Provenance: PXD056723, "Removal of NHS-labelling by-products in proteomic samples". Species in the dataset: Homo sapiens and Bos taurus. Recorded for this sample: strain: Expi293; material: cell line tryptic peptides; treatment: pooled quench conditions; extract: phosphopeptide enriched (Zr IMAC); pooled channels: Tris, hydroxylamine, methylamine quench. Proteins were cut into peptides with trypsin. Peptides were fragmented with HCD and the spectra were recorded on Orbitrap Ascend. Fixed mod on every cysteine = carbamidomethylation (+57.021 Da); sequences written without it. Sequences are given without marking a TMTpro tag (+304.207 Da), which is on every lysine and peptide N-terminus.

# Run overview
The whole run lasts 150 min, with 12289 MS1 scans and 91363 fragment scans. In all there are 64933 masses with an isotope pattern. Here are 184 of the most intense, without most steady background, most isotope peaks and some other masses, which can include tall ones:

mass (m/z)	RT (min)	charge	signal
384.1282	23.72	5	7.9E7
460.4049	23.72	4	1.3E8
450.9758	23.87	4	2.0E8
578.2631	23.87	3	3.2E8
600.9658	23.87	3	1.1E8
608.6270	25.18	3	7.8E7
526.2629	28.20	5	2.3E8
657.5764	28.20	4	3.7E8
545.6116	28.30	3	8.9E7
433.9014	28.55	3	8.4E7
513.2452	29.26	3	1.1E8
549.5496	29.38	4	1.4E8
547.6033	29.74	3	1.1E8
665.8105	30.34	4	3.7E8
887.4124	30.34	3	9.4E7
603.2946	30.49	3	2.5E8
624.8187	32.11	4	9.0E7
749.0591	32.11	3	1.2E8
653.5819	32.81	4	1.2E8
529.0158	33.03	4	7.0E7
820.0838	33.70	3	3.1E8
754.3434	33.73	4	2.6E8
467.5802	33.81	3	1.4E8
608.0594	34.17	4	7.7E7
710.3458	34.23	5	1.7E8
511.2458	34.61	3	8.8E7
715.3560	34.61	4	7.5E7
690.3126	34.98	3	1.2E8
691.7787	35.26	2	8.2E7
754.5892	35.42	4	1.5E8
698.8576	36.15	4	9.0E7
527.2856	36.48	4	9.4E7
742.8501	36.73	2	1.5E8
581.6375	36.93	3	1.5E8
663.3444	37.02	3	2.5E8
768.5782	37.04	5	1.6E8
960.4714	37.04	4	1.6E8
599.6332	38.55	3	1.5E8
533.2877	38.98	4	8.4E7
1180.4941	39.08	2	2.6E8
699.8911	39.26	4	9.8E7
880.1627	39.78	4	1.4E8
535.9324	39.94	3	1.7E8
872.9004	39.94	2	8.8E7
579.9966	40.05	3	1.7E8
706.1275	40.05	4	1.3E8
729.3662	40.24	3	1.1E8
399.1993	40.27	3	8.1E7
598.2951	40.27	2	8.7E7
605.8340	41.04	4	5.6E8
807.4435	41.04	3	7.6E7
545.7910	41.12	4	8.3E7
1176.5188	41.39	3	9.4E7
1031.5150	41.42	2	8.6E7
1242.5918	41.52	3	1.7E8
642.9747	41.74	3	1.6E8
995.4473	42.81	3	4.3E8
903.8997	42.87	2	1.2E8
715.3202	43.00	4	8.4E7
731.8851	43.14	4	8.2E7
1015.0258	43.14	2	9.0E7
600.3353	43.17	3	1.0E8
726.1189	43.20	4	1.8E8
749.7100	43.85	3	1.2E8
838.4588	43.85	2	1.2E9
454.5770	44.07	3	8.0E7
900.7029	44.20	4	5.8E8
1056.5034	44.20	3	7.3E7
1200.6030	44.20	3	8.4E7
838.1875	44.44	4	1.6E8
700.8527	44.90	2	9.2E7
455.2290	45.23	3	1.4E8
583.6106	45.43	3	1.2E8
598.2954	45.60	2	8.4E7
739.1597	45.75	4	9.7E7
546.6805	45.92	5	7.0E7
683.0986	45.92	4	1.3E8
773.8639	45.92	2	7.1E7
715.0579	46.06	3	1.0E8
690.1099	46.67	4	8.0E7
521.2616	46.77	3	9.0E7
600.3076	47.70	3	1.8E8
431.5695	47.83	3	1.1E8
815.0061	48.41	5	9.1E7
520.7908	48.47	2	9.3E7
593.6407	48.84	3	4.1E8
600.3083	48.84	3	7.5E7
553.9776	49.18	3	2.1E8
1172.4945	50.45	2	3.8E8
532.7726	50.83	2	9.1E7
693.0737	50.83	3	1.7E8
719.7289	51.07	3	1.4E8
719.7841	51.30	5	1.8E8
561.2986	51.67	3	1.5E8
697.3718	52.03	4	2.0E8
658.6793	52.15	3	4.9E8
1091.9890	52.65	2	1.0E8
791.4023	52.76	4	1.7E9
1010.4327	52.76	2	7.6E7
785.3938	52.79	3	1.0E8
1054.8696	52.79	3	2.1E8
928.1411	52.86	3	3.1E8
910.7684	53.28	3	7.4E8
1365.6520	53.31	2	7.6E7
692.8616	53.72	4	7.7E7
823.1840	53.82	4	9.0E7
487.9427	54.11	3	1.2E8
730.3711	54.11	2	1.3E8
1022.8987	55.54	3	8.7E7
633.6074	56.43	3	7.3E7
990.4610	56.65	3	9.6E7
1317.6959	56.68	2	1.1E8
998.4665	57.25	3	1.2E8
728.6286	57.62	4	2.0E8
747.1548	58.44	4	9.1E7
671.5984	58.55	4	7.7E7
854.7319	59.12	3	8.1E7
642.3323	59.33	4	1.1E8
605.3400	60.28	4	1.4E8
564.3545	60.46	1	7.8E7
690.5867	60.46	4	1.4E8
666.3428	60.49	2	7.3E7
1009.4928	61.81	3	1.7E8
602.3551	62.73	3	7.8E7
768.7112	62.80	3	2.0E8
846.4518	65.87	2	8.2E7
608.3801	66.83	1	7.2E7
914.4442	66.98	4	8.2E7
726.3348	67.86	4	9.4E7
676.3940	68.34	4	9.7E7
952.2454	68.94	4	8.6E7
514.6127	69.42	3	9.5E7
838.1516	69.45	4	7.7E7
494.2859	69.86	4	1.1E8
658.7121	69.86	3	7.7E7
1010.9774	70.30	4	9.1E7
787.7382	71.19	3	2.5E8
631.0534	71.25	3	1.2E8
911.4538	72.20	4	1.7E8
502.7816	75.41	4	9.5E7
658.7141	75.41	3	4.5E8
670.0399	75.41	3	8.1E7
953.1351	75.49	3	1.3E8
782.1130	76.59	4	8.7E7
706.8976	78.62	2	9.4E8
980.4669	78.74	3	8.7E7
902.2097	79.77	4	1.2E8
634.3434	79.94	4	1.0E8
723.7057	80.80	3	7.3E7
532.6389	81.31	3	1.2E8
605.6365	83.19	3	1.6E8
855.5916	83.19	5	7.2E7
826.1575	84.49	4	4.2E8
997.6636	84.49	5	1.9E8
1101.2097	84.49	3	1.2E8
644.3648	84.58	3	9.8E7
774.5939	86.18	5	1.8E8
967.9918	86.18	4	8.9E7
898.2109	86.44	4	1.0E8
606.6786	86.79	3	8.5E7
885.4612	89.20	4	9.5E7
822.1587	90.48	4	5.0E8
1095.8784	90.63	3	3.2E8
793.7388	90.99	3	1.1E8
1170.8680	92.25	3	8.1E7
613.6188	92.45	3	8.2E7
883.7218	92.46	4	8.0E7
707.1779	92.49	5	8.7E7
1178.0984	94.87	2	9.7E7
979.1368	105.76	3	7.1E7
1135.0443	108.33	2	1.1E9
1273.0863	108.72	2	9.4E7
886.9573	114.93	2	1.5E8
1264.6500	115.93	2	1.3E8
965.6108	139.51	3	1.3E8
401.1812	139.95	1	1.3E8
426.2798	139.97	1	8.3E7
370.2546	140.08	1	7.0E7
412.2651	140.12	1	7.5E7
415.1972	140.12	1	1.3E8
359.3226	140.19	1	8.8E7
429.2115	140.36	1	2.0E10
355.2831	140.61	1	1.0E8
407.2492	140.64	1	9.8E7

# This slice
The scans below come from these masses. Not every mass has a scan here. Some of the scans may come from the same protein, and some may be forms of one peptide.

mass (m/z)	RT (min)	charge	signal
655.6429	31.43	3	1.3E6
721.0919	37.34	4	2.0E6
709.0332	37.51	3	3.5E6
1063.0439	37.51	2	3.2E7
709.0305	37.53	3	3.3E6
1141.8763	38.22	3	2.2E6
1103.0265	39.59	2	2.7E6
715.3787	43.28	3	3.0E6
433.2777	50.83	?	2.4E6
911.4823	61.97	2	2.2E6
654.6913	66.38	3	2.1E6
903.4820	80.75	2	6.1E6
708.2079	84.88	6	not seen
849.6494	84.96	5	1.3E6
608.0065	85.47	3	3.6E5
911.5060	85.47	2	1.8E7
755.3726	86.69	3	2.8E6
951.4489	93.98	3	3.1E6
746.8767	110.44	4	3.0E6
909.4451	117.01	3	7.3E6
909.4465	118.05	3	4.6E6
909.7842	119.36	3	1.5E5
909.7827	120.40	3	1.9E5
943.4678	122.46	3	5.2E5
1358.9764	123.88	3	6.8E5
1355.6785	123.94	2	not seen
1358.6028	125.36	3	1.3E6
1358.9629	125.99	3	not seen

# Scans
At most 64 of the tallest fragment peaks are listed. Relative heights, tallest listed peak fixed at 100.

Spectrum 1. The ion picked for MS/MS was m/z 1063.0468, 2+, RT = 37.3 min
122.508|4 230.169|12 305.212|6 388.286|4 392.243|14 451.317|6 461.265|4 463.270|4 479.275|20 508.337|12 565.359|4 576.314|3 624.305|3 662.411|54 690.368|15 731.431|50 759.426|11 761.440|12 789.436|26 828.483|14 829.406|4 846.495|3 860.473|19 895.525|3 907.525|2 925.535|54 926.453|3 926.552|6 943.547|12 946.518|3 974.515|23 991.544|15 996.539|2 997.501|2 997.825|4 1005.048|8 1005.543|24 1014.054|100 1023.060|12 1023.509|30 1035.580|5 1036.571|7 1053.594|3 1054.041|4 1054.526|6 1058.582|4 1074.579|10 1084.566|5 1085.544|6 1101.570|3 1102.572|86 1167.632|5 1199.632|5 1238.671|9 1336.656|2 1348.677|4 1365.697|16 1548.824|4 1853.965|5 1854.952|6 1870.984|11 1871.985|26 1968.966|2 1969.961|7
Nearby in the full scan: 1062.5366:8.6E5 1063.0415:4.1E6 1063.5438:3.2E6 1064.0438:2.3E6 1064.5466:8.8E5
Peak annotations: 451.317 -> y(1) +K, 508.337 -> y(2) +G, 565.359 -> y(3) +G, 662.411 -> y(4) +P, 829.406 -> y(5) +S(ph), 926.453 -> y(6) +P, 1023.509 -> y(7) +P, 1336.656 -> y(10) +ANQ, 392.243 -> b(1) +S, 479.275 -> b(2) +S, 690.368 -> b(4) +PN, 789.436 -> b(5) +V, 860.473 -> b(6) +A, 974.515 -> b(7) +N, 1102.572 -> b(8) +Q, 1199.632 -> b(9) +P, 731.431 -> y(5)-H3PO4, 828.483 -> y(6)-H3PO4, 925.535 -> y(7)-H3PO4, 463.270 -> y(7)-H3PO4^2+, 1053.594 -> y(8)-H3PO4, 1167.632 -> y(9)-H3PO4, 624.305 -> y(9)-H2O^2+, 1238.671 -> y(10)-H3PO4, 1548.824 -> y(13)-H3PO4, 461.265 -> b(2)-H2O, 1084.566 -> b(8)-H2O, 1085.544 -> b(8)-NH3, 1365.697 -> b(11)-H3PO4, 761.440 -> a(5), 946.518 -> a(7), 1074.579 -> a(8), 1014.054 -> parent-H3PO4^2+, 1054.041 -> parent-H2O^2+, 1054.526 -> parent-NH3^2+, 305.212 -> tag ion
Potential peptides:
  SSPNVANQPPS(ph)PGGK [almost certain]
Source protein: Afadin (AFDN, P55196)

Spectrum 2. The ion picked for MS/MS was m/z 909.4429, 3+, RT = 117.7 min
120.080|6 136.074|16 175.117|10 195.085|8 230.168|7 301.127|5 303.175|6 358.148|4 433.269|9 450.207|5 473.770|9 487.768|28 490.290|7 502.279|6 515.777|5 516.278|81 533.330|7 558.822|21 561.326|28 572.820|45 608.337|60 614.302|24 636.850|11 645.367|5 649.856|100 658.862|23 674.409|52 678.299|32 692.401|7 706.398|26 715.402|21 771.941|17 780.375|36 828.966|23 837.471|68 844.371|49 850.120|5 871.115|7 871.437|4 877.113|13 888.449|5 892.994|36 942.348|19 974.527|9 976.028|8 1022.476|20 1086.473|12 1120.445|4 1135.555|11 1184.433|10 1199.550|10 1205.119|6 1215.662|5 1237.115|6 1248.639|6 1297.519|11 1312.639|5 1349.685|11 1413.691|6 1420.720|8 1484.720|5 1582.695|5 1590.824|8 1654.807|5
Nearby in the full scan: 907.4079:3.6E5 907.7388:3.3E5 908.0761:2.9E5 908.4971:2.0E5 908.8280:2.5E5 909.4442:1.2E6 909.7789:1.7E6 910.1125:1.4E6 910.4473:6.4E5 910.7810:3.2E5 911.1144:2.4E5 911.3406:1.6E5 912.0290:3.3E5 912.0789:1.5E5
Peak annotations: 175.117 -> y(1) +R, 303.175 -> y(2) +Q, 450.207 -> y(3) +M(ox), 678.299 -> y(5) +PM, 942.348 -> y(7) +PS(ph), 1297.519 -> y(10) +LNQ, 1582.695 -> y(13) +ATL, 433.269 -> b(1) +Q, 490.290 -> b(2) +G, 561.326 -> b(3) +A, 674.409 -> b(4) +I, 837.471 -> b(5) +Y, 974.527 -> b(6) +H, 487.768 -> b(6)^2+, 516.278 -> b(7)^2+ +G, 572.820 -> b(8)^2+ +L, 1215.662 -> b(9) +A, 608.337 -> b(9)^2+, 658.862 -> b(10)^2+ +T, 715.402 -> b(11)^2+ +L, 771.941 -> b(12)^2+ +L, 828.966 -> b(13)^2+ +N, 892.994 -> b(14)^2+ +Q, 614.302 -> y(5)-CH4SO, 844.371 -> y(7)-H3PO4, 1086.473 -> y(9)-H3PO4, 1120.445 -> y(9)-CH4SO, 1199.550 -> y(10)-H3PO4, 1312.639 -> y(11)-H3PO4, 1413.691 -> y(12)-H3PO4, 1484.720 -> y(13)-H3PO4, 649.856 -> b(10)-H2O^2+, 706.398 -> b(11)-H2O^2+, 976.028 -> b(16)-H3PO4^2+, 533.330 -> a(3), 195.085 -> internal HG, 301.127 -> internal YH, 358.148 -> internal YHG, 136.074 -> Imm-Y
Potential peptides:
  QGAIYHGLATLLNQPS(ph)PMM(ox)QR [highly likely]
  QGAIYHGLATLLNQPS(ph)PM(ox)MQR [less likely]
Source protein: Afadin (AFDN, P55196)

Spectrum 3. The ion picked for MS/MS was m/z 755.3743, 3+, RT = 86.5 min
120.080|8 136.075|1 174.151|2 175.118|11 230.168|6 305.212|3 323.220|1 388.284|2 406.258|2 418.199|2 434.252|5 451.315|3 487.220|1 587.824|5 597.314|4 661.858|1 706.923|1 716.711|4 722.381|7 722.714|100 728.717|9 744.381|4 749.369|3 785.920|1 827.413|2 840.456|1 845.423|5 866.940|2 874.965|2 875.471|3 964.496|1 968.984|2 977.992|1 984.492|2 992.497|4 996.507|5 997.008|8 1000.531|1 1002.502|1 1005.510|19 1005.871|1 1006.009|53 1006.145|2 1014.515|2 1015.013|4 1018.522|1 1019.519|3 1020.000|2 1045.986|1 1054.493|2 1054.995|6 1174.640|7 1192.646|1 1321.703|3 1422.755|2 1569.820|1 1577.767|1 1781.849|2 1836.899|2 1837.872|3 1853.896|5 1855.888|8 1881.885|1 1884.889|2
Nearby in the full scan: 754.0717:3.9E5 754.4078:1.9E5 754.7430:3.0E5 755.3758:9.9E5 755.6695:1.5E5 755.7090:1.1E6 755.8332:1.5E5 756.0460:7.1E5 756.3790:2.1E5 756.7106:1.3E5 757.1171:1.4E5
Peak annotations: 175.118 -> y(1) +R, 418.199 -> y(3) +QD, 434.252 -> b(1) +E, 597.314 -> b(2) +Y, 744.381 -> b(3) +F, 845.423 -> b(4) +T, 992.497 -> b(5) +F, 840.456 -> b(9)^2+, 487.220 -> y(4)-H3PO4, 1174.640 -> y(8)-H3PO4, 587.824 -> y(8)-H3PO4^2+, 1321.703 -> y(9)-H3PO4, 1422.755 -> y(10)-H3PO4, 1569.820 -> y(11)-H3PO4, 866.940 -> y(12)-H3PO4^2+, 827.413 -> b(4)-H2O, 874.965 -> b(10)-H3PO4^2+, 996.507 -> b(12)-H3PO4^2+, 406.258 -> a(1), 964.496 -> a(5), 722.714 -> parent-H3PO4^3+, 749.369 -> parent-H2O^3+, 120.080 -> Imm-F, 136.075 -> Imm-Y, 305.212 -> tag ion, 875.471 -> b(10)-H3PO4^2+ iso1, 997.008 -> b(12)-H3PO4^2+ iso1
Potential peptides:
  EYFTFPASKS(ph)QDR [highly likely]
Source protein: Afadin (AFDN, P55196)

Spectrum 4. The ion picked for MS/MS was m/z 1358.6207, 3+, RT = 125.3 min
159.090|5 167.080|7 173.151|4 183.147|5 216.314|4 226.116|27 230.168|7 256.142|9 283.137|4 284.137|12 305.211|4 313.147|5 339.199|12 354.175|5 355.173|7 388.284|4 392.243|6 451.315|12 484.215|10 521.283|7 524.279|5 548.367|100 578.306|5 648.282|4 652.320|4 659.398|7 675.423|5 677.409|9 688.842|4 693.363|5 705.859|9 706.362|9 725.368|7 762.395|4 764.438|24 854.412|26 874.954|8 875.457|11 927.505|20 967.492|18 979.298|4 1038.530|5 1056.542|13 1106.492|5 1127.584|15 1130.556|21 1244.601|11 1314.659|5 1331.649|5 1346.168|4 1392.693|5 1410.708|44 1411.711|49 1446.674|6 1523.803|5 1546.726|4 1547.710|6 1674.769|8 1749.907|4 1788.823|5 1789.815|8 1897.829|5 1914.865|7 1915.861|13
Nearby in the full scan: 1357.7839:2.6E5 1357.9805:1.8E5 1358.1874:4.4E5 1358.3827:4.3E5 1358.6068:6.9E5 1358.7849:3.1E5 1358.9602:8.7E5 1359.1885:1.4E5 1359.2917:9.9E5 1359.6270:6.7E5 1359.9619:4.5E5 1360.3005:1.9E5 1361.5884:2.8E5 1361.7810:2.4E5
Peak annotations: 451.315 -> y(1) +K, 548.367 -> y(2) +P, 677.409 -> y(3) +E, 764.438 -> y(4) +S, 927.505 -> y(5) +Y, 1056.542 -> y(6) +E, 1127.584 -> y(7) +A, 1410.708 -> y(9) +PW, 705.859 -> y(9)^2+, 1523.803 -> y(10) +L, 762.395 -> y(10)^2+, 874.954 -> y(12)^2+ +PQ, 392.243 -> b(1) +S, 521.283 -> b(2) +E, 578.306 -> b(3) +G, 725.368 -> b(4) +F, 854.412 -> b(5) +E, 967.492 -> b(6) +L, 1130.556 -> b(7) +Y, 1244.601 -> b(8) +N, 1546.726 -> b(11) +NST, 1674.769 -> b(12) +Q, 1788.823 -> b(13) +N, 659.398 -> y(3)-H2O, 1038.530 -> y(6)-H2O, 1392.693 -> y(9)-H2O, 1106.492 -> y(16)-NH3^2+, 1914.865 -> b(15)-H3PO4, 226.116 -> internal PQ, 256.142 -> internal PW-CO, 284.137 -> internal PW, 313.147 -> internal SPQ, 339.199 -> internal PQL, 355.173 -> internal PWA, 484.215 -> internal PWAE, 652.320 -> internal PESPQL, 693.363 -> internal PQLPWA, 159.090 -> Imm-W, 305.211 -> tag ion, 706.362 -> y(9)^2+ iso1, 875.457 -> y(12)^2+ iso1, 1411.711 -> y(9) iso1, 1789.815 -> b(13) iso1, 1915.861 -> b(15)-H3PO4 iso1
Potential peptides:
  SEGFELYNNSTQNGS(ph)PESPQLPWAEYSEPK [more likely than not]
  SEGFELYNNSTQNGSPES(ph)PQLPWAEYSEPK [less likely]
Source protein: Afadin (AFDN, P55196)

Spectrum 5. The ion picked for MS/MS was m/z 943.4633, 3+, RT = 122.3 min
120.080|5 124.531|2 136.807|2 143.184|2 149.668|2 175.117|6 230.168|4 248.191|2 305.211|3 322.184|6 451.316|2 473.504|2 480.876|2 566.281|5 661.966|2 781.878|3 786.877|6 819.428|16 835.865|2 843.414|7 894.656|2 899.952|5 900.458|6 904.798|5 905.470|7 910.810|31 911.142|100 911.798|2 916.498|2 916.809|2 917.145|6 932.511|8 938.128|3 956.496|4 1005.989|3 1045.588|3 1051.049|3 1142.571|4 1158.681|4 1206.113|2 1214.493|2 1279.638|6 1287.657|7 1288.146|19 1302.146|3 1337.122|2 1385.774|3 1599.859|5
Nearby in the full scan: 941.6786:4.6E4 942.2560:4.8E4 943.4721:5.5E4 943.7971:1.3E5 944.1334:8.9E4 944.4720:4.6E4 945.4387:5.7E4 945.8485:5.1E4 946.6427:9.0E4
Peak annotations: 175.117 -> y(1) +R, 322.184 -> y(2) +F, 819.428 -> y(7), 932.511 -> y(8) +L, 1045.588 -> y(9) +I, 1158.681 -> y(10) +L, 1599.859 -> y(15), 835.865 -> b(12)^2+, 566.281 -> b(7)-H3PO4^2+, 786.877 -> b(12)-H3PO4^2+, 843.414 -> b(13)-H3PO4^2+, 899.952 -> b(14)-H3PO4^2+, 956.496 -> b(15)-H3PO4^2+, 910.810 -> parent-H3PO4^3+, 120.080 -> Imm-F, 305.211 -> tag ion, 900.458 -> b(14)-H3PO4^2+ iso1
Potential peptides:
  QES(ph)RTQDASGPELILPASIEFR [about even]
  QESRT(ph)QDASGPELILPASIEFR [less likely]
Source protein: Afadin (AFDN, P55196)

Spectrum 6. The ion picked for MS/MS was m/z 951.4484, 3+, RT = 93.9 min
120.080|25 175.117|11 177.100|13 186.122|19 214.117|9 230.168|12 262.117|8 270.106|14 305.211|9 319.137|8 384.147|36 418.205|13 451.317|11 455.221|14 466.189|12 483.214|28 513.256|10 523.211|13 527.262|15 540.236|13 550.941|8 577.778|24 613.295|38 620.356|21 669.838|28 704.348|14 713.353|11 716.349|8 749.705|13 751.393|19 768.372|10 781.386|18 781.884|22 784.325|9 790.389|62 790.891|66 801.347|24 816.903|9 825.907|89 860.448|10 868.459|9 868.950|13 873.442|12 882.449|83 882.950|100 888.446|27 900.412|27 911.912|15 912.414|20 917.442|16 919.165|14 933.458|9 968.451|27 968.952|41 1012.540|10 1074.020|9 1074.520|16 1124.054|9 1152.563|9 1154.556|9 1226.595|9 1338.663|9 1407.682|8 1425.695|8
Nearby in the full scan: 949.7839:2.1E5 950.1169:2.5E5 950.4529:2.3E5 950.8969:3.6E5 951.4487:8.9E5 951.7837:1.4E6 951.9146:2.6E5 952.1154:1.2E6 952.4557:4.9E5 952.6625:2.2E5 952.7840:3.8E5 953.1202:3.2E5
Peak annotations: nothing assigned
Potential peptides: unidentified

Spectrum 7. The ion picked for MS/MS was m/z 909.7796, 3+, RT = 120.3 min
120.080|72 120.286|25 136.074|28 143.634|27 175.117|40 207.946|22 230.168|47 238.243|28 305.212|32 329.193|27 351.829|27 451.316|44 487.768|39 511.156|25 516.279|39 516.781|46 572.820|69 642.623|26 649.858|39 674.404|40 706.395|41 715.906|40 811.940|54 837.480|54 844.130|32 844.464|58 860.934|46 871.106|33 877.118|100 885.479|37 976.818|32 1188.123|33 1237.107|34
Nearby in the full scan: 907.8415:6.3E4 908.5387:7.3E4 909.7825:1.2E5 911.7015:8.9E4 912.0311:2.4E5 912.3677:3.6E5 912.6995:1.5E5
Peak annotations: 175.117 -> y(1) +R, 674.404 -> b(4), 837.480 -> b(5) +Y, 487.768 -> b(6)^2+ +H, 516.279 -> b(7)^2+ +G, 572.820 -> b(8)^2+ +L, 649.858 -> b(10)-H3PO4^2+, 706.395 -> b(11)-H3PO4^2+, 136.074 -> Imm-Y, 305.212 -> tag ion, 516.781 -> b(7)^2+ iso1
Potential peptides:
  QGAIYHGLAT(ph)LLNQPSPM(ox)MQR at M+1 [about even]
  QGAIYHGLATLLNQPS(ph)PM(ox)MQR at M+1 [less likely]
  QGAIYHGLAT(ph)LLNQPSPMM(ox)QR at M+1 [less likely]
Source protein: Afadin (AFDN, P55196)

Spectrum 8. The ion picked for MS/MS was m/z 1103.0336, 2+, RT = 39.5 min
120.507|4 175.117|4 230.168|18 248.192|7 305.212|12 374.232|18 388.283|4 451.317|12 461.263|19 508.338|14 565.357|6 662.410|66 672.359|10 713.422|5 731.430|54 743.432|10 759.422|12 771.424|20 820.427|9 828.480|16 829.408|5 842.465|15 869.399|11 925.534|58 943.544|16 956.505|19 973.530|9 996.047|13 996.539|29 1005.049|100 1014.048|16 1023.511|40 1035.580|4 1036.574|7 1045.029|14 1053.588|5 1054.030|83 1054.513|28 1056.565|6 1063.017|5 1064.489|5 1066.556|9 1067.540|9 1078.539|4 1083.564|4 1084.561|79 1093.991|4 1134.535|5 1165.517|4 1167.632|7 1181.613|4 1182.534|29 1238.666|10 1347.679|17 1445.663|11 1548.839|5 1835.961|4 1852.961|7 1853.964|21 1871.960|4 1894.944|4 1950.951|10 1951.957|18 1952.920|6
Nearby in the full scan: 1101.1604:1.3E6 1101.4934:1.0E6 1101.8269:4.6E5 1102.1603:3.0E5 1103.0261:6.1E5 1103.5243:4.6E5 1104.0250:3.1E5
Compared with scan 1, the neutral mass is about 79.97 Da heavier. The peaks in common include that scan's y(1), y(2), y(3), y(4), y(5) and y(7). Moved by the same mass: that scan's b(5) to 869.399, b(8) to 1182.534.
Peak annotations: 451.317 -> y(1) +K, 508.338 -> y(2) +G, 565.357 -> y(3) +G, 662.410 -> y(4) +P, 829.408 -> y(5) +S(ph), 1023.511 -> y(7) +PP, 869.399 -> b(5), 1182.534 -> b(8) +ANQ, 731.430 -> y(5)-H3PO4, 828.480 -> y(6)-H3PO4, 925.534 -> y(7)-H3PO4, 1053.588 -> y(8)-H3PO4, 1134.535 -> y(8)-NH3, 1167.632 -> y(9)-H3PO4, 1238.666 -> y(10)-H3PO4, 1548.839 -> y(13)-H3PO4, 461.263 -> b(2)-H3PO4, 672.359 -> b(4)-H3PO4, 771.424 -> b(5)-H3PO4, 842.465 -> b(6)-H3PO4, 956.505 -> b(7)-H3PO4, 1084.561 -> b(8)-H3PO4, 1165.517 -> b(8)-NH3, 1181.613 -> b(9)-H3PO4, 1445.663 -> b(11)-H3PO4, 1054.030 -> parent-H3PO4^2+, 305.212 -> tag ion
Potential peptides:
  S(ph)SPNVANQPPS(ph)PGGK [more likely than not]
  SS(ph)PNVANQPPS(ph)PGGK [less likely]
Source protein: Afadin (AFDN, P55196)

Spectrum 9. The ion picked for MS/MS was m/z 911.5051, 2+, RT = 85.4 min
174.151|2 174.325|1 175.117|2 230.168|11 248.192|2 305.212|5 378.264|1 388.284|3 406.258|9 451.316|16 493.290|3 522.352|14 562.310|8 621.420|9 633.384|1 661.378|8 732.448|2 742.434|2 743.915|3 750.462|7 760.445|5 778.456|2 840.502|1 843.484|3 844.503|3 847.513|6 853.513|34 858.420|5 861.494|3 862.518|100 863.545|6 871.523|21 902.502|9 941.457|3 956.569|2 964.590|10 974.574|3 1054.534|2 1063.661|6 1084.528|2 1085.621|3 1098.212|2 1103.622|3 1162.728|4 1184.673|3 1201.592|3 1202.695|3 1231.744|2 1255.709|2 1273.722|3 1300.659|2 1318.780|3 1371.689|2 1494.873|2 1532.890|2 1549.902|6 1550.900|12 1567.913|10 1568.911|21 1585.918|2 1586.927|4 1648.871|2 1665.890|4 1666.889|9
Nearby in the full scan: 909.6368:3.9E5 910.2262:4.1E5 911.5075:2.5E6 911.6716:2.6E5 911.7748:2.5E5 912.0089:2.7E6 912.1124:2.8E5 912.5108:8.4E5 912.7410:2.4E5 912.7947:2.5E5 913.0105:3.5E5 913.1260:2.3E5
Peak annotations: 451.316 -> y(1) +K, 522.352 -> y(2) +A, 621.420 -> y(3) +V, 750.462 -> y(4) +E, 863.545 -> y(5) +L, 964.590 -> y(6) +T, 1063.661 -> y(7) +V, 1162.728 -> y(8) +V, 406.258 -> b(1) +T, 493.290 -> b(2) +S, 858.420 -> b(5) +S(ph)VV, 1201.592 -> b(8) +TLE, 1300.659 -> b(9) +V, 1371.689 -> b(10) +A, 732.448 -> y(4)-H2O, 1231.744 -> y(9)-H3PO4, 1318.780 -> y(10)-H3PO4, 562.310 -> b(3)-H3PO4, 661.378 -> b(4)-H3PO4, 760.445 -> b(5)-H3PO4, 861.494 -> b(6)-H3PO4, 941.457 -> b(6)-H2O, 974.574 -> b(7)-H3PO4, 1054.534 -> b(7)-H2O, 1103.622 -> b(8)-H3PO4, 1273.722 -> b(10)-H3PO4, 378.264 -> a(1), 862.518 -> parent-H3PO4^2+, 902.502 -> parent-H2O^2+, 305.212 -> tag ion
Potential peptides:
  TSS(ph)VVTLEVAK [almost certain]
Source protein: Afadin (AFDN, P55196)

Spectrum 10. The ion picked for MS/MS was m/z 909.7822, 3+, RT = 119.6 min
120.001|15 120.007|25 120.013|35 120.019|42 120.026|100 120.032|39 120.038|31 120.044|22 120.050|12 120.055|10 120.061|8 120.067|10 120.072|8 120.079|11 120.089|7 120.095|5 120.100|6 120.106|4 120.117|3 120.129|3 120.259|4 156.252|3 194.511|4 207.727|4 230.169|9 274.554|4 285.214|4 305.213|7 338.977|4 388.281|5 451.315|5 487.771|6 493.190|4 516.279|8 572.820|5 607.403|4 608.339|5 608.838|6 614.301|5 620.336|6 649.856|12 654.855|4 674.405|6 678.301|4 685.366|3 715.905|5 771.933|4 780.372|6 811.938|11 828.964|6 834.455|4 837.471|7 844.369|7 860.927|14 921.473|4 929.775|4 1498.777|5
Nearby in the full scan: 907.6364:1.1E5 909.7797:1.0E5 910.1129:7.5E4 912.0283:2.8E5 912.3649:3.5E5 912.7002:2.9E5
Peak annotations: 678.301 -> y(5), 674.405 -> b(4), 837.471 -> b(5) +Y, 487.771 -> b(6)^2+ +H, 516.279 -> b(7)^2+ +G, 572.820 -> b(8)^2+ +L, 608.339 -> b(9)^2+ +A, 828.964 -> b(13)^2+, 614.301 -> y(5)-CH4SO, 844.369 -> y(7)-H3PO4, 649.856 -> b(10)-H2O^2+, 305.213 -> tag ion, 608.838 -> b(9)^2+ iso1
Potential peptides:
  QGAIYHGLATLLNQPS(ph)PM(ox)MQR at M+1 [highly likely]
Source protein: Afadin (AFDN, P55196)

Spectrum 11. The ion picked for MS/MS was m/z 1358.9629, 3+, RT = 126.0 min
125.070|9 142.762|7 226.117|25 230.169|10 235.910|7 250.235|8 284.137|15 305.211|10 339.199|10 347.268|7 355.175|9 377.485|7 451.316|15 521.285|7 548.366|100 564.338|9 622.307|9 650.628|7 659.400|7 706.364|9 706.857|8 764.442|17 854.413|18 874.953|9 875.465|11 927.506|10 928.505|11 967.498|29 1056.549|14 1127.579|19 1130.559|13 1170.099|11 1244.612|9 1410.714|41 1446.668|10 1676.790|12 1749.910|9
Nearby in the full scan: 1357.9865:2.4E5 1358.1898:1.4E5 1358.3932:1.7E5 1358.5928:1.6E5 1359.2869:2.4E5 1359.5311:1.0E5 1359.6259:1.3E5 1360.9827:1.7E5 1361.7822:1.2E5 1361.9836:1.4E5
Peak annotations: 451.316 -> y(1) +K, 548.366 -> y(2) +P, 764.442 -> y(4) +SE, 927.506 -> y(5) +Y, 1056.549 -> y(6) +E, 1127.579 -> y(7) +A, 1410.714 -> y(9) +PW, 874.953 -> y(12)^2+ +PQL, 521.285 -> b(2) +SE, 854.413 -> b(5) +GFE, 967.498 -> b(6) +L, 1130.559 -> b(7) +Y, 1244.612 -> b(8) +N, 659.400 -> y(3)-H2O, 226.117 -> internal PQ, 284.137 -> internal PW, 339.199 -> internal PQL, 355.175 -> internal PWA, 305.211 -> tag ion, 928.505 -> y(5) iso1
Potential peptides:
  SEGFELYNNSTQNGS(ph)PESPQLPWAEYSEPK at M+1 [less likely]
  SEGFELYNNSTQNGSPES(ph)PQLPWAEYSEPK at M+1 [less likely]
  SEGFELYNNS(ph)TQNGSPESPQLPWAEYSEPK at M+1 [less likely]
Source protein: Afadin (AFDN, P55196), if the peptide is right

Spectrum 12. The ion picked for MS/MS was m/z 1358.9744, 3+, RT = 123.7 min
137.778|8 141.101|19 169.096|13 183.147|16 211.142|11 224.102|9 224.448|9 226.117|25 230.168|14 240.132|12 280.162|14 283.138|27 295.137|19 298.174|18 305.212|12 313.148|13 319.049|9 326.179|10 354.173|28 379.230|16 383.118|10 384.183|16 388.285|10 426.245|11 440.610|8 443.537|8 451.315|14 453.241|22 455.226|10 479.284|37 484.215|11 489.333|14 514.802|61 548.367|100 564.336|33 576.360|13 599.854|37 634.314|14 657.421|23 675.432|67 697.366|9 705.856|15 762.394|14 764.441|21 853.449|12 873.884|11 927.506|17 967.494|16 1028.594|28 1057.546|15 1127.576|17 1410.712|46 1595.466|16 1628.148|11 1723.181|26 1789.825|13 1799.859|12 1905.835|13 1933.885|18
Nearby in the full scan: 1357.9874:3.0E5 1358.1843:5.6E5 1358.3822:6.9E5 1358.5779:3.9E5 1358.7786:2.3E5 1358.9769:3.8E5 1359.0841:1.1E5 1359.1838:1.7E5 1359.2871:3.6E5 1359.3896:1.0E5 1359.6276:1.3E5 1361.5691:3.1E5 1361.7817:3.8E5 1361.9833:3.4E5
Peak annotations: 451.315 -> y(1) +K, 548.367 -> y(2) +P, 764.441 -> y(4) +SE, 927.506 -> y(5) +Y, 1127.576 -> y(7) +AE, 1410.712 -> y(9) +PW, 705.856 -> y(9)^2+, 762.394 -> y(10)^2+ +L, 967.494 -> b(6), 295.137 -> internal SPQ-H2O, 313.148 -> internal SPQ, 484.215 -> internal PWAE, 305.212 -> tag ion
Potential peptides:
  SEGFELYNNSTQNGS(ph)PESPQLPWAEYSEPK at M+1 [less likely]
  SEGFELYNNSTQNGSPES(ph)PQLPWAEYSEPK at M+1 [less likely]
  SEGFELY(ph)NNSTQNGSPESPQLPWAEYSEPK at M+1 [less likely]
  SEGFELY(ph)NNSTQN(deam)GSPESPQLPWAEYSEPK [less likely]
Source protein: Afadin (AFDN, P55196), if the peptide is right

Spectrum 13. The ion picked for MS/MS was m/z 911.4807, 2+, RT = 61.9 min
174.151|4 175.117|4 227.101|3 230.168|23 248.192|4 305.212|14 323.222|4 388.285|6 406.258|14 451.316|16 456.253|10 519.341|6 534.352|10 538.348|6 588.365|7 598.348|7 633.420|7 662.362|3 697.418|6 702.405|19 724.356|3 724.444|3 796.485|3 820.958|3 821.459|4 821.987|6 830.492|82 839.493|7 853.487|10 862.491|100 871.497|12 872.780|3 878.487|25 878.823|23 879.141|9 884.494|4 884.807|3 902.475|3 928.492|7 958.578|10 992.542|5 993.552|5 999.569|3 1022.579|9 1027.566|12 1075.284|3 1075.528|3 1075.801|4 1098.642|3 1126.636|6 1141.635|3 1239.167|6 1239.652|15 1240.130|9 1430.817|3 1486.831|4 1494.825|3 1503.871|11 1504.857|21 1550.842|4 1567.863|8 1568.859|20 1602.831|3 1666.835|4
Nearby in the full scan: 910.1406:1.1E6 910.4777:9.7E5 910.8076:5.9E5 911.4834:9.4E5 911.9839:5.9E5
Peak annotations: 451.316 -> y(1) +K, 598.348 -> y(2) +M(ox), 697.418 -> y(3) +V, 796.485 -> y(4) +V, 1022.579 -> y(6) +PE, 406.258 -> b(1) +T, 519.341 -> b(2) +I, 534.352 -> y(2)-CH4SO, 633.420 -> y(3)-CH4SO, 958.578 -> y(6)-CH4SO, 588.365 -> b(3)-H3PO4, 702.405 -> b(4)-H3PO4, 928.492 -> b(6)-H3PO4, 1027.566 -> b(7)-H3PO4, 1126.636 -> b(8)-H3PO4, 862.491 -> parent-H3PO4^2+, 902.475 -> parent-H2O^2+, 305.212 -> tag ion
Potential peptides:
  TIS(ph)NPEVVM(ox)K [almost certain]
Source protein: Afadin (AFDN, P55196)

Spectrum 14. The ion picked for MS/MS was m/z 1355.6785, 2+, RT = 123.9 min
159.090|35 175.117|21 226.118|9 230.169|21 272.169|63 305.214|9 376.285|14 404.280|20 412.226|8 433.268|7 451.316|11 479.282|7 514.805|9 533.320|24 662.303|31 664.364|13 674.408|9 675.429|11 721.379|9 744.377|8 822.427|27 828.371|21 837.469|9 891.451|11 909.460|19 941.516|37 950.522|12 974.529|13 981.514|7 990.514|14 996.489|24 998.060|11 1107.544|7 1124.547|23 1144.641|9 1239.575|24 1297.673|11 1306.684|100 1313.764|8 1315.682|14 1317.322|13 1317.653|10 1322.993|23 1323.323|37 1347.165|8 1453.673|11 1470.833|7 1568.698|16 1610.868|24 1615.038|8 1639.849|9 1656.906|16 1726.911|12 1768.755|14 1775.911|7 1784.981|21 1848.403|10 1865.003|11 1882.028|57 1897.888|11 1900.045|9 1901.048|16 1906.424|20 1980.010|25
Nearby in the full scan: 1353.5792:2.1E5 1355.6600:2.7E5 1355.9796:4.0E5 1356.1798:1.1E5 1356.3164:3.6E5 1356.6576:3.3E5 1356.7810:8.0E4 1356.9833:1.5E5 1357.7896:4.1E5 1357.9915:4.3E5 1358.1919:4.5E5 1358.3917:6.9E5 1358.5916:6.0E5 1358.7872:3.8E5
Against scan 2, this peptide measures about 15.96 Da lighter. Recurring here: scan 2's b(1), b(4), b(5), b(6) and y(1).
Peak annotations: 175.117 -> y(1) +R, 662.303 -> y(5), 433.268 -> b(1) +Q, 674.408 -> b(4) +GAI, 837.469 -> b(5) +Y, 974.529 -> b(6) +H, 1144.641 -> b(8) +GL, 1784.981 -> b(14), 1882.028 -> b(15) +P, 941.516 -> b(15)^2+, 828.371 -> y(7)-H3PO4, 1865.003 -> b(15)-NH3, 1306.684 -> parent-H3PO4^2+, 305.214 -> tag ion
Potential peptides:
  QGAIYHGLATLLNQPS(ph)PMMQR [highly likely]
Source protein: Afadin (AFDN, P55196)

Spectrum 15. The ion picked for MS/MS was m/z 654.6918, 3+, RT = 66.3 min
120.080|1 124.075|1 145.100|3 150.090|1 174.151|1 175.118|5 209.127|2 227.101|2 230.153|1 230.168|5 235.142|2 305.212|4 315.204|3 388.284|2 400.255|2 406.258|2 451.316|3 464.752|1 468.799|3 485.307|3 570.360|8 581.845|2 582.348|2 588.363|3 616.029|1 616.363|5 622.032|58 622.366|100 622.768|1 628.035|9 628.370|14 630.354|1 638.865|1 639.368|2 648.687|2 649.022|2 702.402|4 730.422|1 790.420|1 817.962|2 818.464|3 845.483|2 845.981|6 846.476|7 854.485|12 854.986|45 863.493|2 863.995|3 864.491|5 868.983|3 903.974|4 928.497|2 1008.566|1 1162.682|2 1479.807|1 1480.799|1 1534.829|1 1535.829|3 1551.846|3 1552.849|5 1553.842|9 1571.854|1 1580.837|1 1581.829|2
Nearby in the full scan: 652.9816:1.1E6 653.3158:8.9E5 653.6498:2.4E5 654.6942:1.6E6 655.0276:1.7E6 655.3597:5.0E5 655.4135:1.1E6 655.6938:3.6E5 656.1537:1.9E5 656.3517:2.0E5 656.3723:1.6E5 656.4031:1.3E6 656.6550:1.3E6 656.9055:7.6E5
Peak annotations: 175.118 -> y(1) +R, 468.799 -> y(5)^2+, 1162.682 -> y(7) +PE, 581.845 -> y(7)^2+, 638.865 -> y(8)^2+ +N, 406.258 -> b(1) +T, 630.354 -> y(8)-NH3^2+, 588.363 -> b(3)-H3PO4, 702.402 -> b(4)-H3PO4, 928.497 -> b(6)-H3PO4, 845.483 -> b(10)-H3PO4^2+, 622.032 -> parent-H3PO4^3+, 648.687 -> parent-H2O^3+, 305.212 -> tag ion, 582.348 -> y(7)^2+ iso1, 622.366 -> parent-H3PO4^3+ iso1, 639.368 -> y(8)^2+ iso1, 649.022 -> parent-H2O^3+ iso1
Potential peptides:
  TIS(ph)NPEVVMKR [almost certain]
Source protein: Afadin (AFDN, P55196)

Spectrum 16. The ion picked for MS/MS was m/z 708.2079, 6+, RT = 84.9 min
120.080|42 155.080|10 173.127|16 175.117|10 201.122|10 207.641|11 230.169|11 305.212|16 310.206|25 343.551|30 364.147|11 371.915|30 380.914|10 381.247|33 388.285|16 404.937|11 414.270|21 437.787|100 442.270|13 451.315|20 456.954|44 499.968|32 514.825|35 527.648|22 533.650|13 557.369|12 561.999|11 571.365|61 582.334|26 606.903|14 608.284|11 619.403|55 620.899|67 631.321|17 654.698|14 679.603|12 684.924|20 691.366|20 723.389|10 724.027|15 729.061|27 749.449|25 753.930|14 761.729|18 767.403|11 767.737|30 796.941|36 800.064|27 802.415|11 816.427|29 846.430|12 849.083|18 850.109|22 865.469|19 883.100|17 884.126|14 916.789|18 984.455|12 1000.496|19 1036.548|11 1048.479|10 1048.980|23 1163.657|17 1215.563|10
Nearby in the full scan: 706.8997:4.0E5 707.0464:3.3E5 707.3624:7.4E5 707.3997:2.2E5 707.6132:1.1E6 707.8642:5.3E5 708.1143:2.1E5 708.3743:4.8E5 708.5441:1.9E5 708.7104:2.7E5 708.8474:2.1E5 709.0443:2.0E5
Peak annotations: 175.117 -> y(1) +R, 631.321 -> y(8)^2+, 802.415 -> y(12)^2+, 724.027 -> y(18)^3+, 800.064 -> y(20)^3+ +DL, 849.083 -> y(21)^3+ +F, 442.270 -> b(1) +H, 437.787 -> b(2)^2+ +K, 514.825 -> b(4)^2+ +PG, 343.551 -> b(4)^3+, 571.365 -> b(5)^2+ +I, 381.247 -> b(5)^3+, 620.899 -> b(6)^2+ +V, 414.270 -> b(6)^3+, 684.924 -> b(7)^2+ +Q, 456.954 -> b(7)^3+, 749.449 -> b(8)^2+ +E, 499.968 -> b(8)^3+, 533.650 -> b(9)^3+ +T, 654.698 -> b(12)^3+ +TFD, 1163.657 -> y(8)-H3PO4, 582.334 -> y(8)-H3PO4^2+, 796.941 -> y(13)-H3PO4^2+, 865.469 -> y(14)-H3PO4^2+, 1036.548 -> y(18)-H3PO4^2+, 155.080 -> internal PG, 364.147 -> internal TFD, 120.080 -> Imm-F, 305.212 -> tag ion
Potential peptides:
  HKPGIVQETTFDLGGDIHSGTALPTS(ph)KSTTR [less likely]
  HKPGIVQETTFDLGGDIHSGTALPTSKS(ph)TTR [less likely]
  HKPGIVQETTFDLGGDIHSGTALPT(ph)SKSTTR [less likely]
  HKPGIVQETTFDLGGDIHSGTALPTSKSTT(ph)R [less likely]
Source protein: Afadin (AFDN, P55196)

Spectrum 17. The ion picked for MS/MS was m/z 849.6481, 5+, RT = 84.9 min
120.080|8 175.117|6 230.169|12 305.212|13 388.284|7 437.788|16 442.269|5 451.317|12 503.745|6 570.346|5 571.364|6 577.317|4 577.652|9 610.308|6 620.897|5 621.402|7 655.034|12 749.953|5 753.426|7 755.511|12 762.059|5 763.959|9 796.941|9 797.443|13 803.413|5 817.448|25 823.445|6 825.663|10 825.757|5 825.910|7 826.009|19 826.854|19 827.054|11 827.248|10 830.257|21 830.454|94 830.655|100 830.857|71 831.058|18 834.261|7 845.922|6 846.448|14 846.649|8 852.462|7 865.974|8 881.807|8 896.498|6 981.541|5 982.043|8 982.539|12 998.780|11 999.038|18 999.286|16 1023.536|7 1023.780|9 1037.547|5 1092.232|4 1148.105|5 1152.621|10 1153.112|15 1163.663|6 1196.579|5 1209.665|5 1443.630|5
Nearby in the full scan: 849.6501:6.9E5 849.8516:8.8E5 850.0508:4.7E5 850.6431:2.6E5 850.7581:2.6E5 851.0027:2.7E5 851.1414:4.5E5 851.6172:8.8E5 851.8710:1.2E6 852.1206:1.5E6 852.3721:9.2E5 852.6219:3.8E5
Peak annotations: 175.117 -> y(1) +R, 845.922 -> y(13)^2+, 442.269 -> b(1) +H, 437.788 -> b(2)^2+ +K, 571.364 -> b(5)^2+ +PGI, 620.897 -> b(6)^2+ +V, 981.541 -> b(12)^2+, 1152.621 -> b(16)^2+, 1163.663 -> y(8)-H3PO4, 753.426 -> y(12)-H3PO4^2+, 796.941 -> y(13)-H3PO4^2+, 120.080 -> Imm-F, 305.212 -> tag ion, 621.402 -> b(6)^2+ iso1, 797.443 -> y(13)-H3PO4^2+ iso1, 982.043 -> b(12)^2+ iso1, 982.539 -> b(12)^2+ iso2, 1153.112 -> b(16)^2+ iso1
Potential peptides:
  HKPGIVQETTFDLGGDIHSGTALPTS(ph)KSTTR [less likely]
  HKPGIVQETTFDLGGDIHSGTALPTSKS(ph)TTR [less likely]
  HKPGIVQETTFDLGGDIHSGTALPT(ph)SKSTTR [less likely]
  HKPGIVQETTFDLGGDIHSGTALPTSKST(ph)TR [less likely]
Source protein: Afadin (AFDN, P55196), if the peptide is right

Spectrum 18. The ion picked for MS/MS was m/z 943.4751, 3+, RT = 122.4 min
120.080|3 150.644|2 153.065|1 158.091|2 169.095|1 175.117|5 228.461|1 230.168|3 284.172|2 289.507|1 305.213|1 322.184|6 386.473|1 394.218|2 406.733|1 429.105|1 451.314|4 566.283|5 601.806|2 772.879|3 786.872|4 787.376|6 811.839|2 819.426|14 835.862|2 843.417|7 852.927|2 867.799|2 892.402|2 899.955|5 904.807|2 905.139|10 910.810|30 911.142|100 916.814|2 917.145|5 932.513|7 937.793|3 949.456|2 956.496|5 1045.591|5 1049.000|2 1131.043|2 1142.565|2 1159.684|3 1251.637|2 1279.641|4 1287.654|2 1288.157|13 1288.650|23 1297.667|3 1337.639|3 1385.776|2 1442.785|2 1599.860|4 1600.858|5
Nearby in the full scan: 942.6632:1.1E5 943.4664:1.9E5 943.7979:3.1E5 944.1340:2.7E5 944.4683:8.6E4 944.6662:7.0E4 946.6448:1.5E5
Peak annotations: 175.117 -> y(1) +R, 322.184 -> y(2) +F, 819.426 -> y(7), 932.513 -> y(8) +L, 1045.591 -> y(9) +I, 1599.860 -> y(15), 835.862 -> b(12)^2+, 892.402 -> b(13)^2+ +L, 158.091 -> y(1)-NH3, 394.218 -> b(4)-H3PO4^2+, 566.283 -> b(7)-H3PO4^2+, 601.806 -> b(8)-H3PO4^2+, 786.872 -> b(12)-H3PO4^2+, 843.417 -> b(13)-H3PO4^2+, 899.955 -> b(14)-H3PO4^2+, 956.496 -> b(15)-H3PO4^2+, 910.810 -> parent-H3PO4^3+, 937.793 -> parent-NH3^3+, 120.080 -> Imm-F, 305.213 -> tag ion, 787.376 -> b(12)-H3PO4^2+ iso1, 1600.858 -> y(15) iso1
Potential peptides:
  QES(ph)RTQDASGPELILPASIEFR [more likely than not]
  QESRT(ph)QDASGPELILPASIEFR [less likely]
Source protein: Afadin (AFDN, P55196)

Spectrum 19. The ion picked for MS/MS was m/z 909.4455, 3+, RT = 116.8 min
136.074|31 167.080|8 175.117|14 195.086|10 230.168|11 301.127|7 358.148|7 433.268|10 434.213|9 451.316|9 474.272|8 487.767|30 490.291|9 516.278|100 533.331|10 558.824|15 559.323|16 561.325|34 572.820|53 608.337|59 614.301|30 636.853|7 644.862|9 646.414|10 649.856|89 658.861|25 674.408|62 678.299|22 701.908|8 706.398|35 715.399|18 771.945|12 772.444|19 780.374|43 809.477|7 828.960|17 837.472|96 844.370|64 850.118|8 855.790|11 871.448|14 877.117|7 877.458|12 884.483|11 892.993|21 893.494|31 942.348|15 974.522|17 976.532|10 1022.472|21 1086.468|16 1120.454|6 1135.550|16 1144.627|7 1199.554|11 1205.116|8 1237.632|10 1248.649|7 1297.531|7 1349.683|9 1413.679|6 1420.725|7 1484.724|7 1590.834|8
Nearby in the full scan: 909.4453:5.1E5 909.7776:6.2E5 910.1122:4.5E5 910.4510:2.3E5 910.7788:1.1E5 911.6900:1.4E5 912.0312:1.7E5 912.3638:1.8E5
Same precursor as scan 2. A modification may sit on another residue here, which would move the fragments between the two sites. Shared peaks include scan 2's b(11)^2+, b(12)^2+, b(13)^2+, b(14)^2+, y(1), y(5), y(7) and y(10).
Peak annotations: 175.117 -> y(1) +R, 434.213 -> y(3) +MQ, 678.299 -> y(5) +PM(ox), 942.348 -> y(7) +PS(ph), 1297.531 -> y(10) +LNQ, 433.268 -> b(1) +Q, 490.291 -> b(2) +G, 561.325 -> b(3) +A, 674.408 -> b(4) +I, 837.472 -> b(5) +Y, 974.522 -> b(6) +H, 487.767 -> b(6)^2+, 516.278 -> b(7)^2+ +G, 1144.627 -> b(8) +L, 572.820 -> b(8)^2+, 608.337 -> b(9)^2+ +A, 658.861 -> b(10)^2+ +T, 715.399 -> b(11)^2+ +L, 771.945 -> b(12)^2+ +L, 828.960 -> b(13)^2+ +N, 892.993 -> b(14)^2+ +Q, 614.301 -> y(5)-CH4SO, 844.370 -> y(7)-H3PO4, 1086.468 -> y(9)-H3PO4, 1120.454 -> y(9)-CH4SO, 1199.554 -> y(10)-H3PO4, 1413.679 -> y(12)-H3PO4, 1484.724 -> y(13)-H3PO4, 649.856 -> b(10)-H2O^2+, 706.398 -> b(11)-H2O^2+, 884.483 -> b(14)-NH3^2+, 533.331 -> a(3), 646.414 -> a(4), 809.477 -> a(5), 195.086 -> internal HG, 301.127 -> internal YH, 358.148 -> internal YHG, 136.074 -> Imm-Y, 772.444 -> b(12)^2+ iso1, 893.494 -> b(14)^2+ iso1
Potential peptides:
  QGAIYHGLATLLNQPS(ph)PM(ox)MQR [highly likely]
  QGAIYHGLATLLNQPS(ph)PMM(ox)QR [less likely]
Source protein: Afadin (AFDN, P55196)

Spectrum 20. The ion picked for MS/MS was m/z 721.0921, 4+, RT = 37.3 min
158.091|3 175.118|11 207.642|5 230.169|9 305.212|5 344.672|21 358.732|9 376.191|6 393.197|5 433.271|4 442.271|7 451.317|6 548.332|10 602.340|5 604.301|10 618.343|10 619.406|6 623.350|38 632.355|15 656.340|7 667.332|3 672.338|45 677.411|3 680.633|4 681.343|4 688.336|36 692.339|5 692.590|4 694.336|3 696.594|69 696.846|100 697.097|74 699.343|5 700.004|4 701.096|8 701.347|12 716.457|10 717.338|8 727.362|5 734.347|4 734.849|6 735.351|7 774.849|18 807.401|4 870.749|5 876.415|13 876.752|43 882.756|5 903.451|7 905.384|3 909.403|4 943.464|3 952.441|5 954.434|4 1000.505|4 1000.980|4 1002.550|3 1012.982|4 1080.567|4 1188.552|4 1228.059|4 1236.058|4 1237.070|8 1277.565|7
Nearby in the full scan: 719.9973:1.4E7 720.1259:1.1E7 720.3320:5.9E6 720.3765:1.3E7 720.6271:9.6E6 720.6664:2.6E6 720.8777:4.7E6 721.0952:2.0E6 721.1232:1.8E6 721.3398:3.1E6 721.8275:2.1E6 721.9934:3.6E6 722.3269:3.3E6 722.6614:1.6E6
Peak annotations: 175.118 -> y(1) +R, 376.191 -> y(3) +NS, 604.301 -> y(5) +VE, 905.384 -> y(8) +GED, 1277.565 -> y(11) +PFQ, 717.338 -> y(12)^2+ +R, 774.849 -> y(13)^2+ +D, 699.343 -> y(15)^3+ +KD, 433.271 -> b(1) +Q, 667.332 -> b(6)^2+, 158.091 -> y(1)-NH3, 618.343 -> b(6)-H3PO4^2+, 696.594 -> parent-H3PO4^4+, 305.212 -> tag ion, 696.846 -> parent-H3PO4^4+ iso1, 697.097 -> parent-H3PO4^4+ iso2
Potential peptides:
  QAS(ph)DKDDRPFQGEDVENSR [almost certain]
Source protein: Afadin (AFDN, P55196)

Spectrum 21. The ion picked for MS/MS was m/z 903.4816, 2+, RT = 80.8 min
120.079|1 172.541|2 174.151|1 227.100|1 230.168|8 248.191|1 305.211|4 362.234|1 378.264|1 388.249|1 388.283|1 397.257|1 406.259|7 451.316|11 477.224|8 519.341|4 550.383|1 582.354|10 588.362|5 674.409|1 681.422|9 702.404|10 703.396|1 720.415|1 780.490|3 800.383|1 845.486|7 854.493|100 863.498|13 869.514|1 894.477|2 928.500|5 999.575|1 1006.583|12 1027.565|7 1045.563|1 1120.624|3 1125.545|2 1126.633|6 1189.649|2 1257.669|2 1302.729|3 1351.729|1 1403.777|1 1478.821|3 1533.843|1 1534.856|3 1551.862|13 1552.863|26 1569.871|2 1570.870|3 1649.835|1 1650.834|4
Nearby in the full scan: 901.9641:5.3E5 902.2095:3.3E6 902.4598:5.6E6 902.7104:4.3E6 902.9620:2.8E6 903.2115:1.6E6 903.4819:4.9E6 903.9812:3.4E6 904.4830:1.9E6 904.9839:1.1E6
Compared with scan 13, the neutral mass is about 16.00 Da lighter. Recurring here: scan 13's b(1), b(2) and y(1). Moved by the same mass: that scan's y(2) to 582.354, y(3) to 681.422, y(4) to 780.490, y(6) to 1006.583.
Peak annotations: 451.316 -> y(1) +K, 582.354 -> y(2) +M, 681.422 -> y(3) +V, 780.490 -> y(4) +V, 1006.583 -> y(6) +PE, 1120.624 -> y(7) +N, 406.259 -> b(1) +T, 519.341 -> b(2) +I, 800.383 -> b(4) +S(ph)N, 1125.545 -> b(7) +PEV, 1189.649 -> y(8)-H3PO4, 1302.729 -> y(9)-H3PO4, 588.362 -> b(3)-H3PO4, 702.404 -> b(4)-H3PO4, 928.500 -> b(6)-H3PO4, 1027.565 -> b(7)-H3PO4, 1126.633 -> b(8)-H3PO4, 1257.669 -> b(9)-H3PO4, 378.264 -> a(1), 854.493 -> parent-H3PO4^2+, 894.477 -> parent-H2O^2+, 227.100 -> internal PE, 305.211 -> tag ion
Potential peptides:
  TIS(ph)NPEVVMK [almost certain]
Source protein: Afadin (AFDN, P55196)

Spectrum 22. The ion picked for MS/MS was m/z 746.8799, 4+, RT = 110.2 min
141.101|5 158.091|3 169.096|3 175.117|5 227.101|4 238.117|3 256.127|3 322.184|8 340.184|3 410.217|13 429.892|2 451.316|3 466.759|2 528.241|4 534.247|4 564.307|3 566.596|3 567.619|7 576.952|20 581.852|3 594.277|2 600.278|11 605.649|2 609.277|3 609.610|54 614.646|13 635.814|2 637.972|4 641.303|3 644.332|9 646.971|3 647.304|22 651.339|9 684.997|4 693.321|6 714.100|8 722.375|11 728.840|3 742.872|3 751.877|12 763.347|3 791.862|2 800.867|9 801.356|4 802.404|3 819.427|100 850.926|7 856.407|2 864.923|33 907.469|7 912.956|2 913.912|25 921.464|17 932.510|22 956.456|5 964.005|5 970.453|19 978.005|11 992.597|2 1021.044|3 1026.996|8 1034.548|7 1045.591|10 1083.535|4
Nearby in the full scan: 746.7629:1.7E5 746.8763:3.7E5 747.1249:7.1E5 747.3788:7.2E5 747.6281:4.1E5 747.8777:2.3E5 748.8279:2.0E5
Peak annotations: 175.117 -> y(1) +R, 322.184 -> y(2) +F, 564.307 -> y(4) +IE, 651.339 -> y(5) +S, 722.375 -> y(6) +A, 819.427 -> y(7) +P, 410.217 -> y(7)^2+, 932.510 -> y(8) +L, 466.759 -> y(8)^2+, 1045.591 -> y(9) +I, 635.814 -> b(7)^2+, 693.321 -> b(8)^2+ +D, 728.840 -> b(9)^2+ +A, 800.867 -> b(11)^2+ +SG, 534.247 -> b(11)^3+, 566.596 -> b(12)^3+ +P, 913.912 -> b(13)^2+ +E, 609.610 -> b(13)^3+, 970.453 -> b(14)^2+ +L, 647.304 -> b(14)^3+, 1026.996 -> b(15)^2+ +I, 684.997 -> b(15)^3+, 1083.535 -> b(16)^2+ +L, 158.091 -> y(1)-NH3, 802.404 -> y(7)-NH3, 644.332 -> b(8)-H3PO4^2+, 763.347 -> b(10)-H2O^2+, 751.877 -> b(11)-H3PO4^2+, 791.862 -> b(11)-H2O^2+, 864.923 -> b(13)-H3PO4^2+, 921.464 -> b(14)-H3PO4^2+, 978.005 -> b(15)-H3PO4^2+, 1034.548 -> b(16)-H3PO4^2+, 141.101 -> internal PA-CO, 169.096 -> internal PA, 227.101 -> internal PE, 238.117 -> internal PAS-H2O, 256.127 -> internal PAS, 340.184 -> internal PEL
Potential peptides:
  RQES(ph)RTQDASGPELILPASIEFR [more likely than not]
  RQESRT(ph)QDASGPELILPASIEFR [less likely]
Source protein: Afadin (AFDN, P55196)

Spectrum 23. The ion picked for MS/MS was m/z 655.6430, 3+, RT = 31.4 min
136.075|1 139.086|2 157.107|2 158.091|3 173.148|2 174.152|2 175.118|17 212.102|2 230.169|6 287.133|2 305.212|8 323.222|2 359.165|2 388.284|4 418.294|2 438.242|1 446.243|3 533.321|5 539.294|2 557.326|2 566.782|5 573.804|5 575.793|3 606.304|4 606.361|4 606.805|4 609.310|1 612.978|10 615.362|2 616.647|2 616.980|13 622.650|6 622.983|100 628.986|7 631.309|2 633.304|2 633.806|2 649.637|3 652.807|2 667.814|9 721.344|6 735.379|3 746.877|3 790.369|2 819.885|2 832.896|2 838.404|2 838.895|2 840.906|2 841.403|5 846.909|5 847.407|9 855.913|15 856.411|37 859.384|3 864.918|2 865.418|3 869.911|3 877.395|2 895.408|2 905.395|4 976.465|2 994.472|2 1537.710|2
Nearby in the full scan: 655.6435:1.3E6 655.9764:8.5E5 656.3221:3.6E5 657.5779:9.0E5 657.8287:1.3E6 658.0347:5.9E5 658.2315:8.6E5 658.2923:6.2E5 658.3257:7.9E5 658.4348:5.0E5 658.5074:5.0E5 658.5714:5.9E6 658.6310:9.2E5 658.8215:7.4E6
Peak annotations: 175.118 -> y(1) +R, 721.344 -> y(7), 418.294 -> b(1) +L, 533.321 -> b(2) +D, 735.379 -> b(4) +SD, 446.243 -> b(5)^2+ +R, 539.294 -> b(7)^2+ +VS, 157.107 -> y(1)-H2O, 158.091 -> y(1)-NH3, 287.133 -> y(2)-NH3, 790.369 -> y(8)-H3PO4, 877.395 -> y(9)-H3PO4, 976.465 -> y(10)-H3PO4, 566.782 -> y(11)-H3PO4^2+, 667.814 -> y(13)-H3PO4^2+, 573.804 -> b(8)-H3PO4^2+, 746.877 -> b(12)-H3PO4^2+, 846.909 -> b(14)-H3PO4^2+, 622.983 -> parent-H3PO4^3+, 649.637 -> parent-H2O^3+, 359.165 -> internal SDR, 305.212 -> tag ion, 847.407 -> b(14)-H3PO4^2+ iso1
Potential peptides:
  LDSDRVSS(ph)ASSTAER [highly likely]
Source protein: Afadin (AFDN, P55196)

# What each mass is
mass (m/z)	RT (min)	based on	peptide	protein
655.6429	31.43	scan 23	LDSDRVSS(ph)ASSTAER	AFDN
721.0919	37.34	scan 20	QAS(ph)DKDDRPFQGEDVENSR	AFDN
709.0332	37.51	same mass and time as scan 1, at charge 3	SSPNVANQPPS(ph)PGGK	AFDN
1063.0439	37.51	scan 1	SSPNVANQPPS(ph)PGGK	AFDN
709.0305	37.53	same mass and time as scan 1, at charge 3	SSPNVANQPPS(ph)PGGK	AFDN
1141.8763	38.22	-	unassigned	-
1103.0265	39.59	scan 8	S(ph)SPNVANQPPS(ph)PGGK (site uncertain)	AFDN
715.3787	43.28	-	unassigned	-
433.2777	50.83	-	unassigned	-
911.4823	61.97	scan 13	TIS(ph)NPEVVM(ox)K	AFDN
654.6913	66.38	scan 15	TIS(ph)NPEVVMKR	AFDN
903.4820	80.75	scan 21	TIS(ph)NPEVVMK	AFDN
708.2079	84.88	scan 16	HKPGIVQETTFDLGGDIHSGTALPTS(ph)KSTTR (site uncertain)	AFDN
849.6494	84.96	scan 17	HKPGIVQETTFDLGGDIHSGTALPTS(ph)KSTTR (only a guess)	AFDN, if the peptide is right
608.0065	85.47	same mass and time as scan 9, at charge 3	TSS(ph)VVTLEVAK	AFDN
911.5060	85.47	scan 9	TSS(ph)VVTLEVAK	AFDN
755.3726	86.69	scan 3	EYFTFPASKS(ph)QDR	AFDN
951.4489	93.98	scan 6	unassigned	-
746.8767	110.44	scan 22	RQES(ph)RTQDASGPELILPASIEFR (site uncertain)	AFDN
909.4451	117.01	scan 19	QGAIYHGLATLLNQPS(ph)PM(ox)MQR (site uncertain)	AFDN
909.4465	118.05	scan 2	QGAIYHGLATLLNQPS(ph)PMM(ox)QR (site uncertain)	AFDN
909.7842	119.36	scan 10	QGAIYHGLATLLNQPS(ph)PM(ox)MQR at M+1	AFDN
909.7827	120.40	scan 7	QGAIYHGLAT(ph)LLNQPSPM(ox)MQR at M+1 (site uncertain)	AFDN
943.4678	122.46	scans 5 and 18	QES(ph)RTQDASGPELILPASIEFR (site uncertain)	AFDN
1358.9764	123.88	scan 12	SEGFELYNNSTQNGS(ph)PESPQLPWAEYSEPK at M+1 (only a guess)	AFDN, if the peptide is right
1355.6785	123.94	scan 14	QGAIYHGLATLLNQPS(ph)PMMQR	AFDN
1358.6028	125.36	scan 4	SEGFELYNNSTQNGS(ph)PESPQLPWAEYSEPK (site uncertain)	AFDN
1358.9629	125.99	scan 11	SEGFELYNNSTQNGS(ph)PESPQLPWAEYSEPK at M+1 (only a guess)	AFDN, if the peptide is right

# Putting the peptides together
- Scans 1, 2, 3, 4, 5, 7, 8, 9, 10, 13, 14, 15, 16, 18, 19, 20, 21, 22 and 23: 12 peptides of Afadin (AFDN, P55196). These scans cover residues 179-197, 214-224, 524-569, 586-608, 1081-1112, 1126-1155, 1172-1186 and 1229-1241 of its 1824 residues. Scans 11, 12 and 17 may belong here too.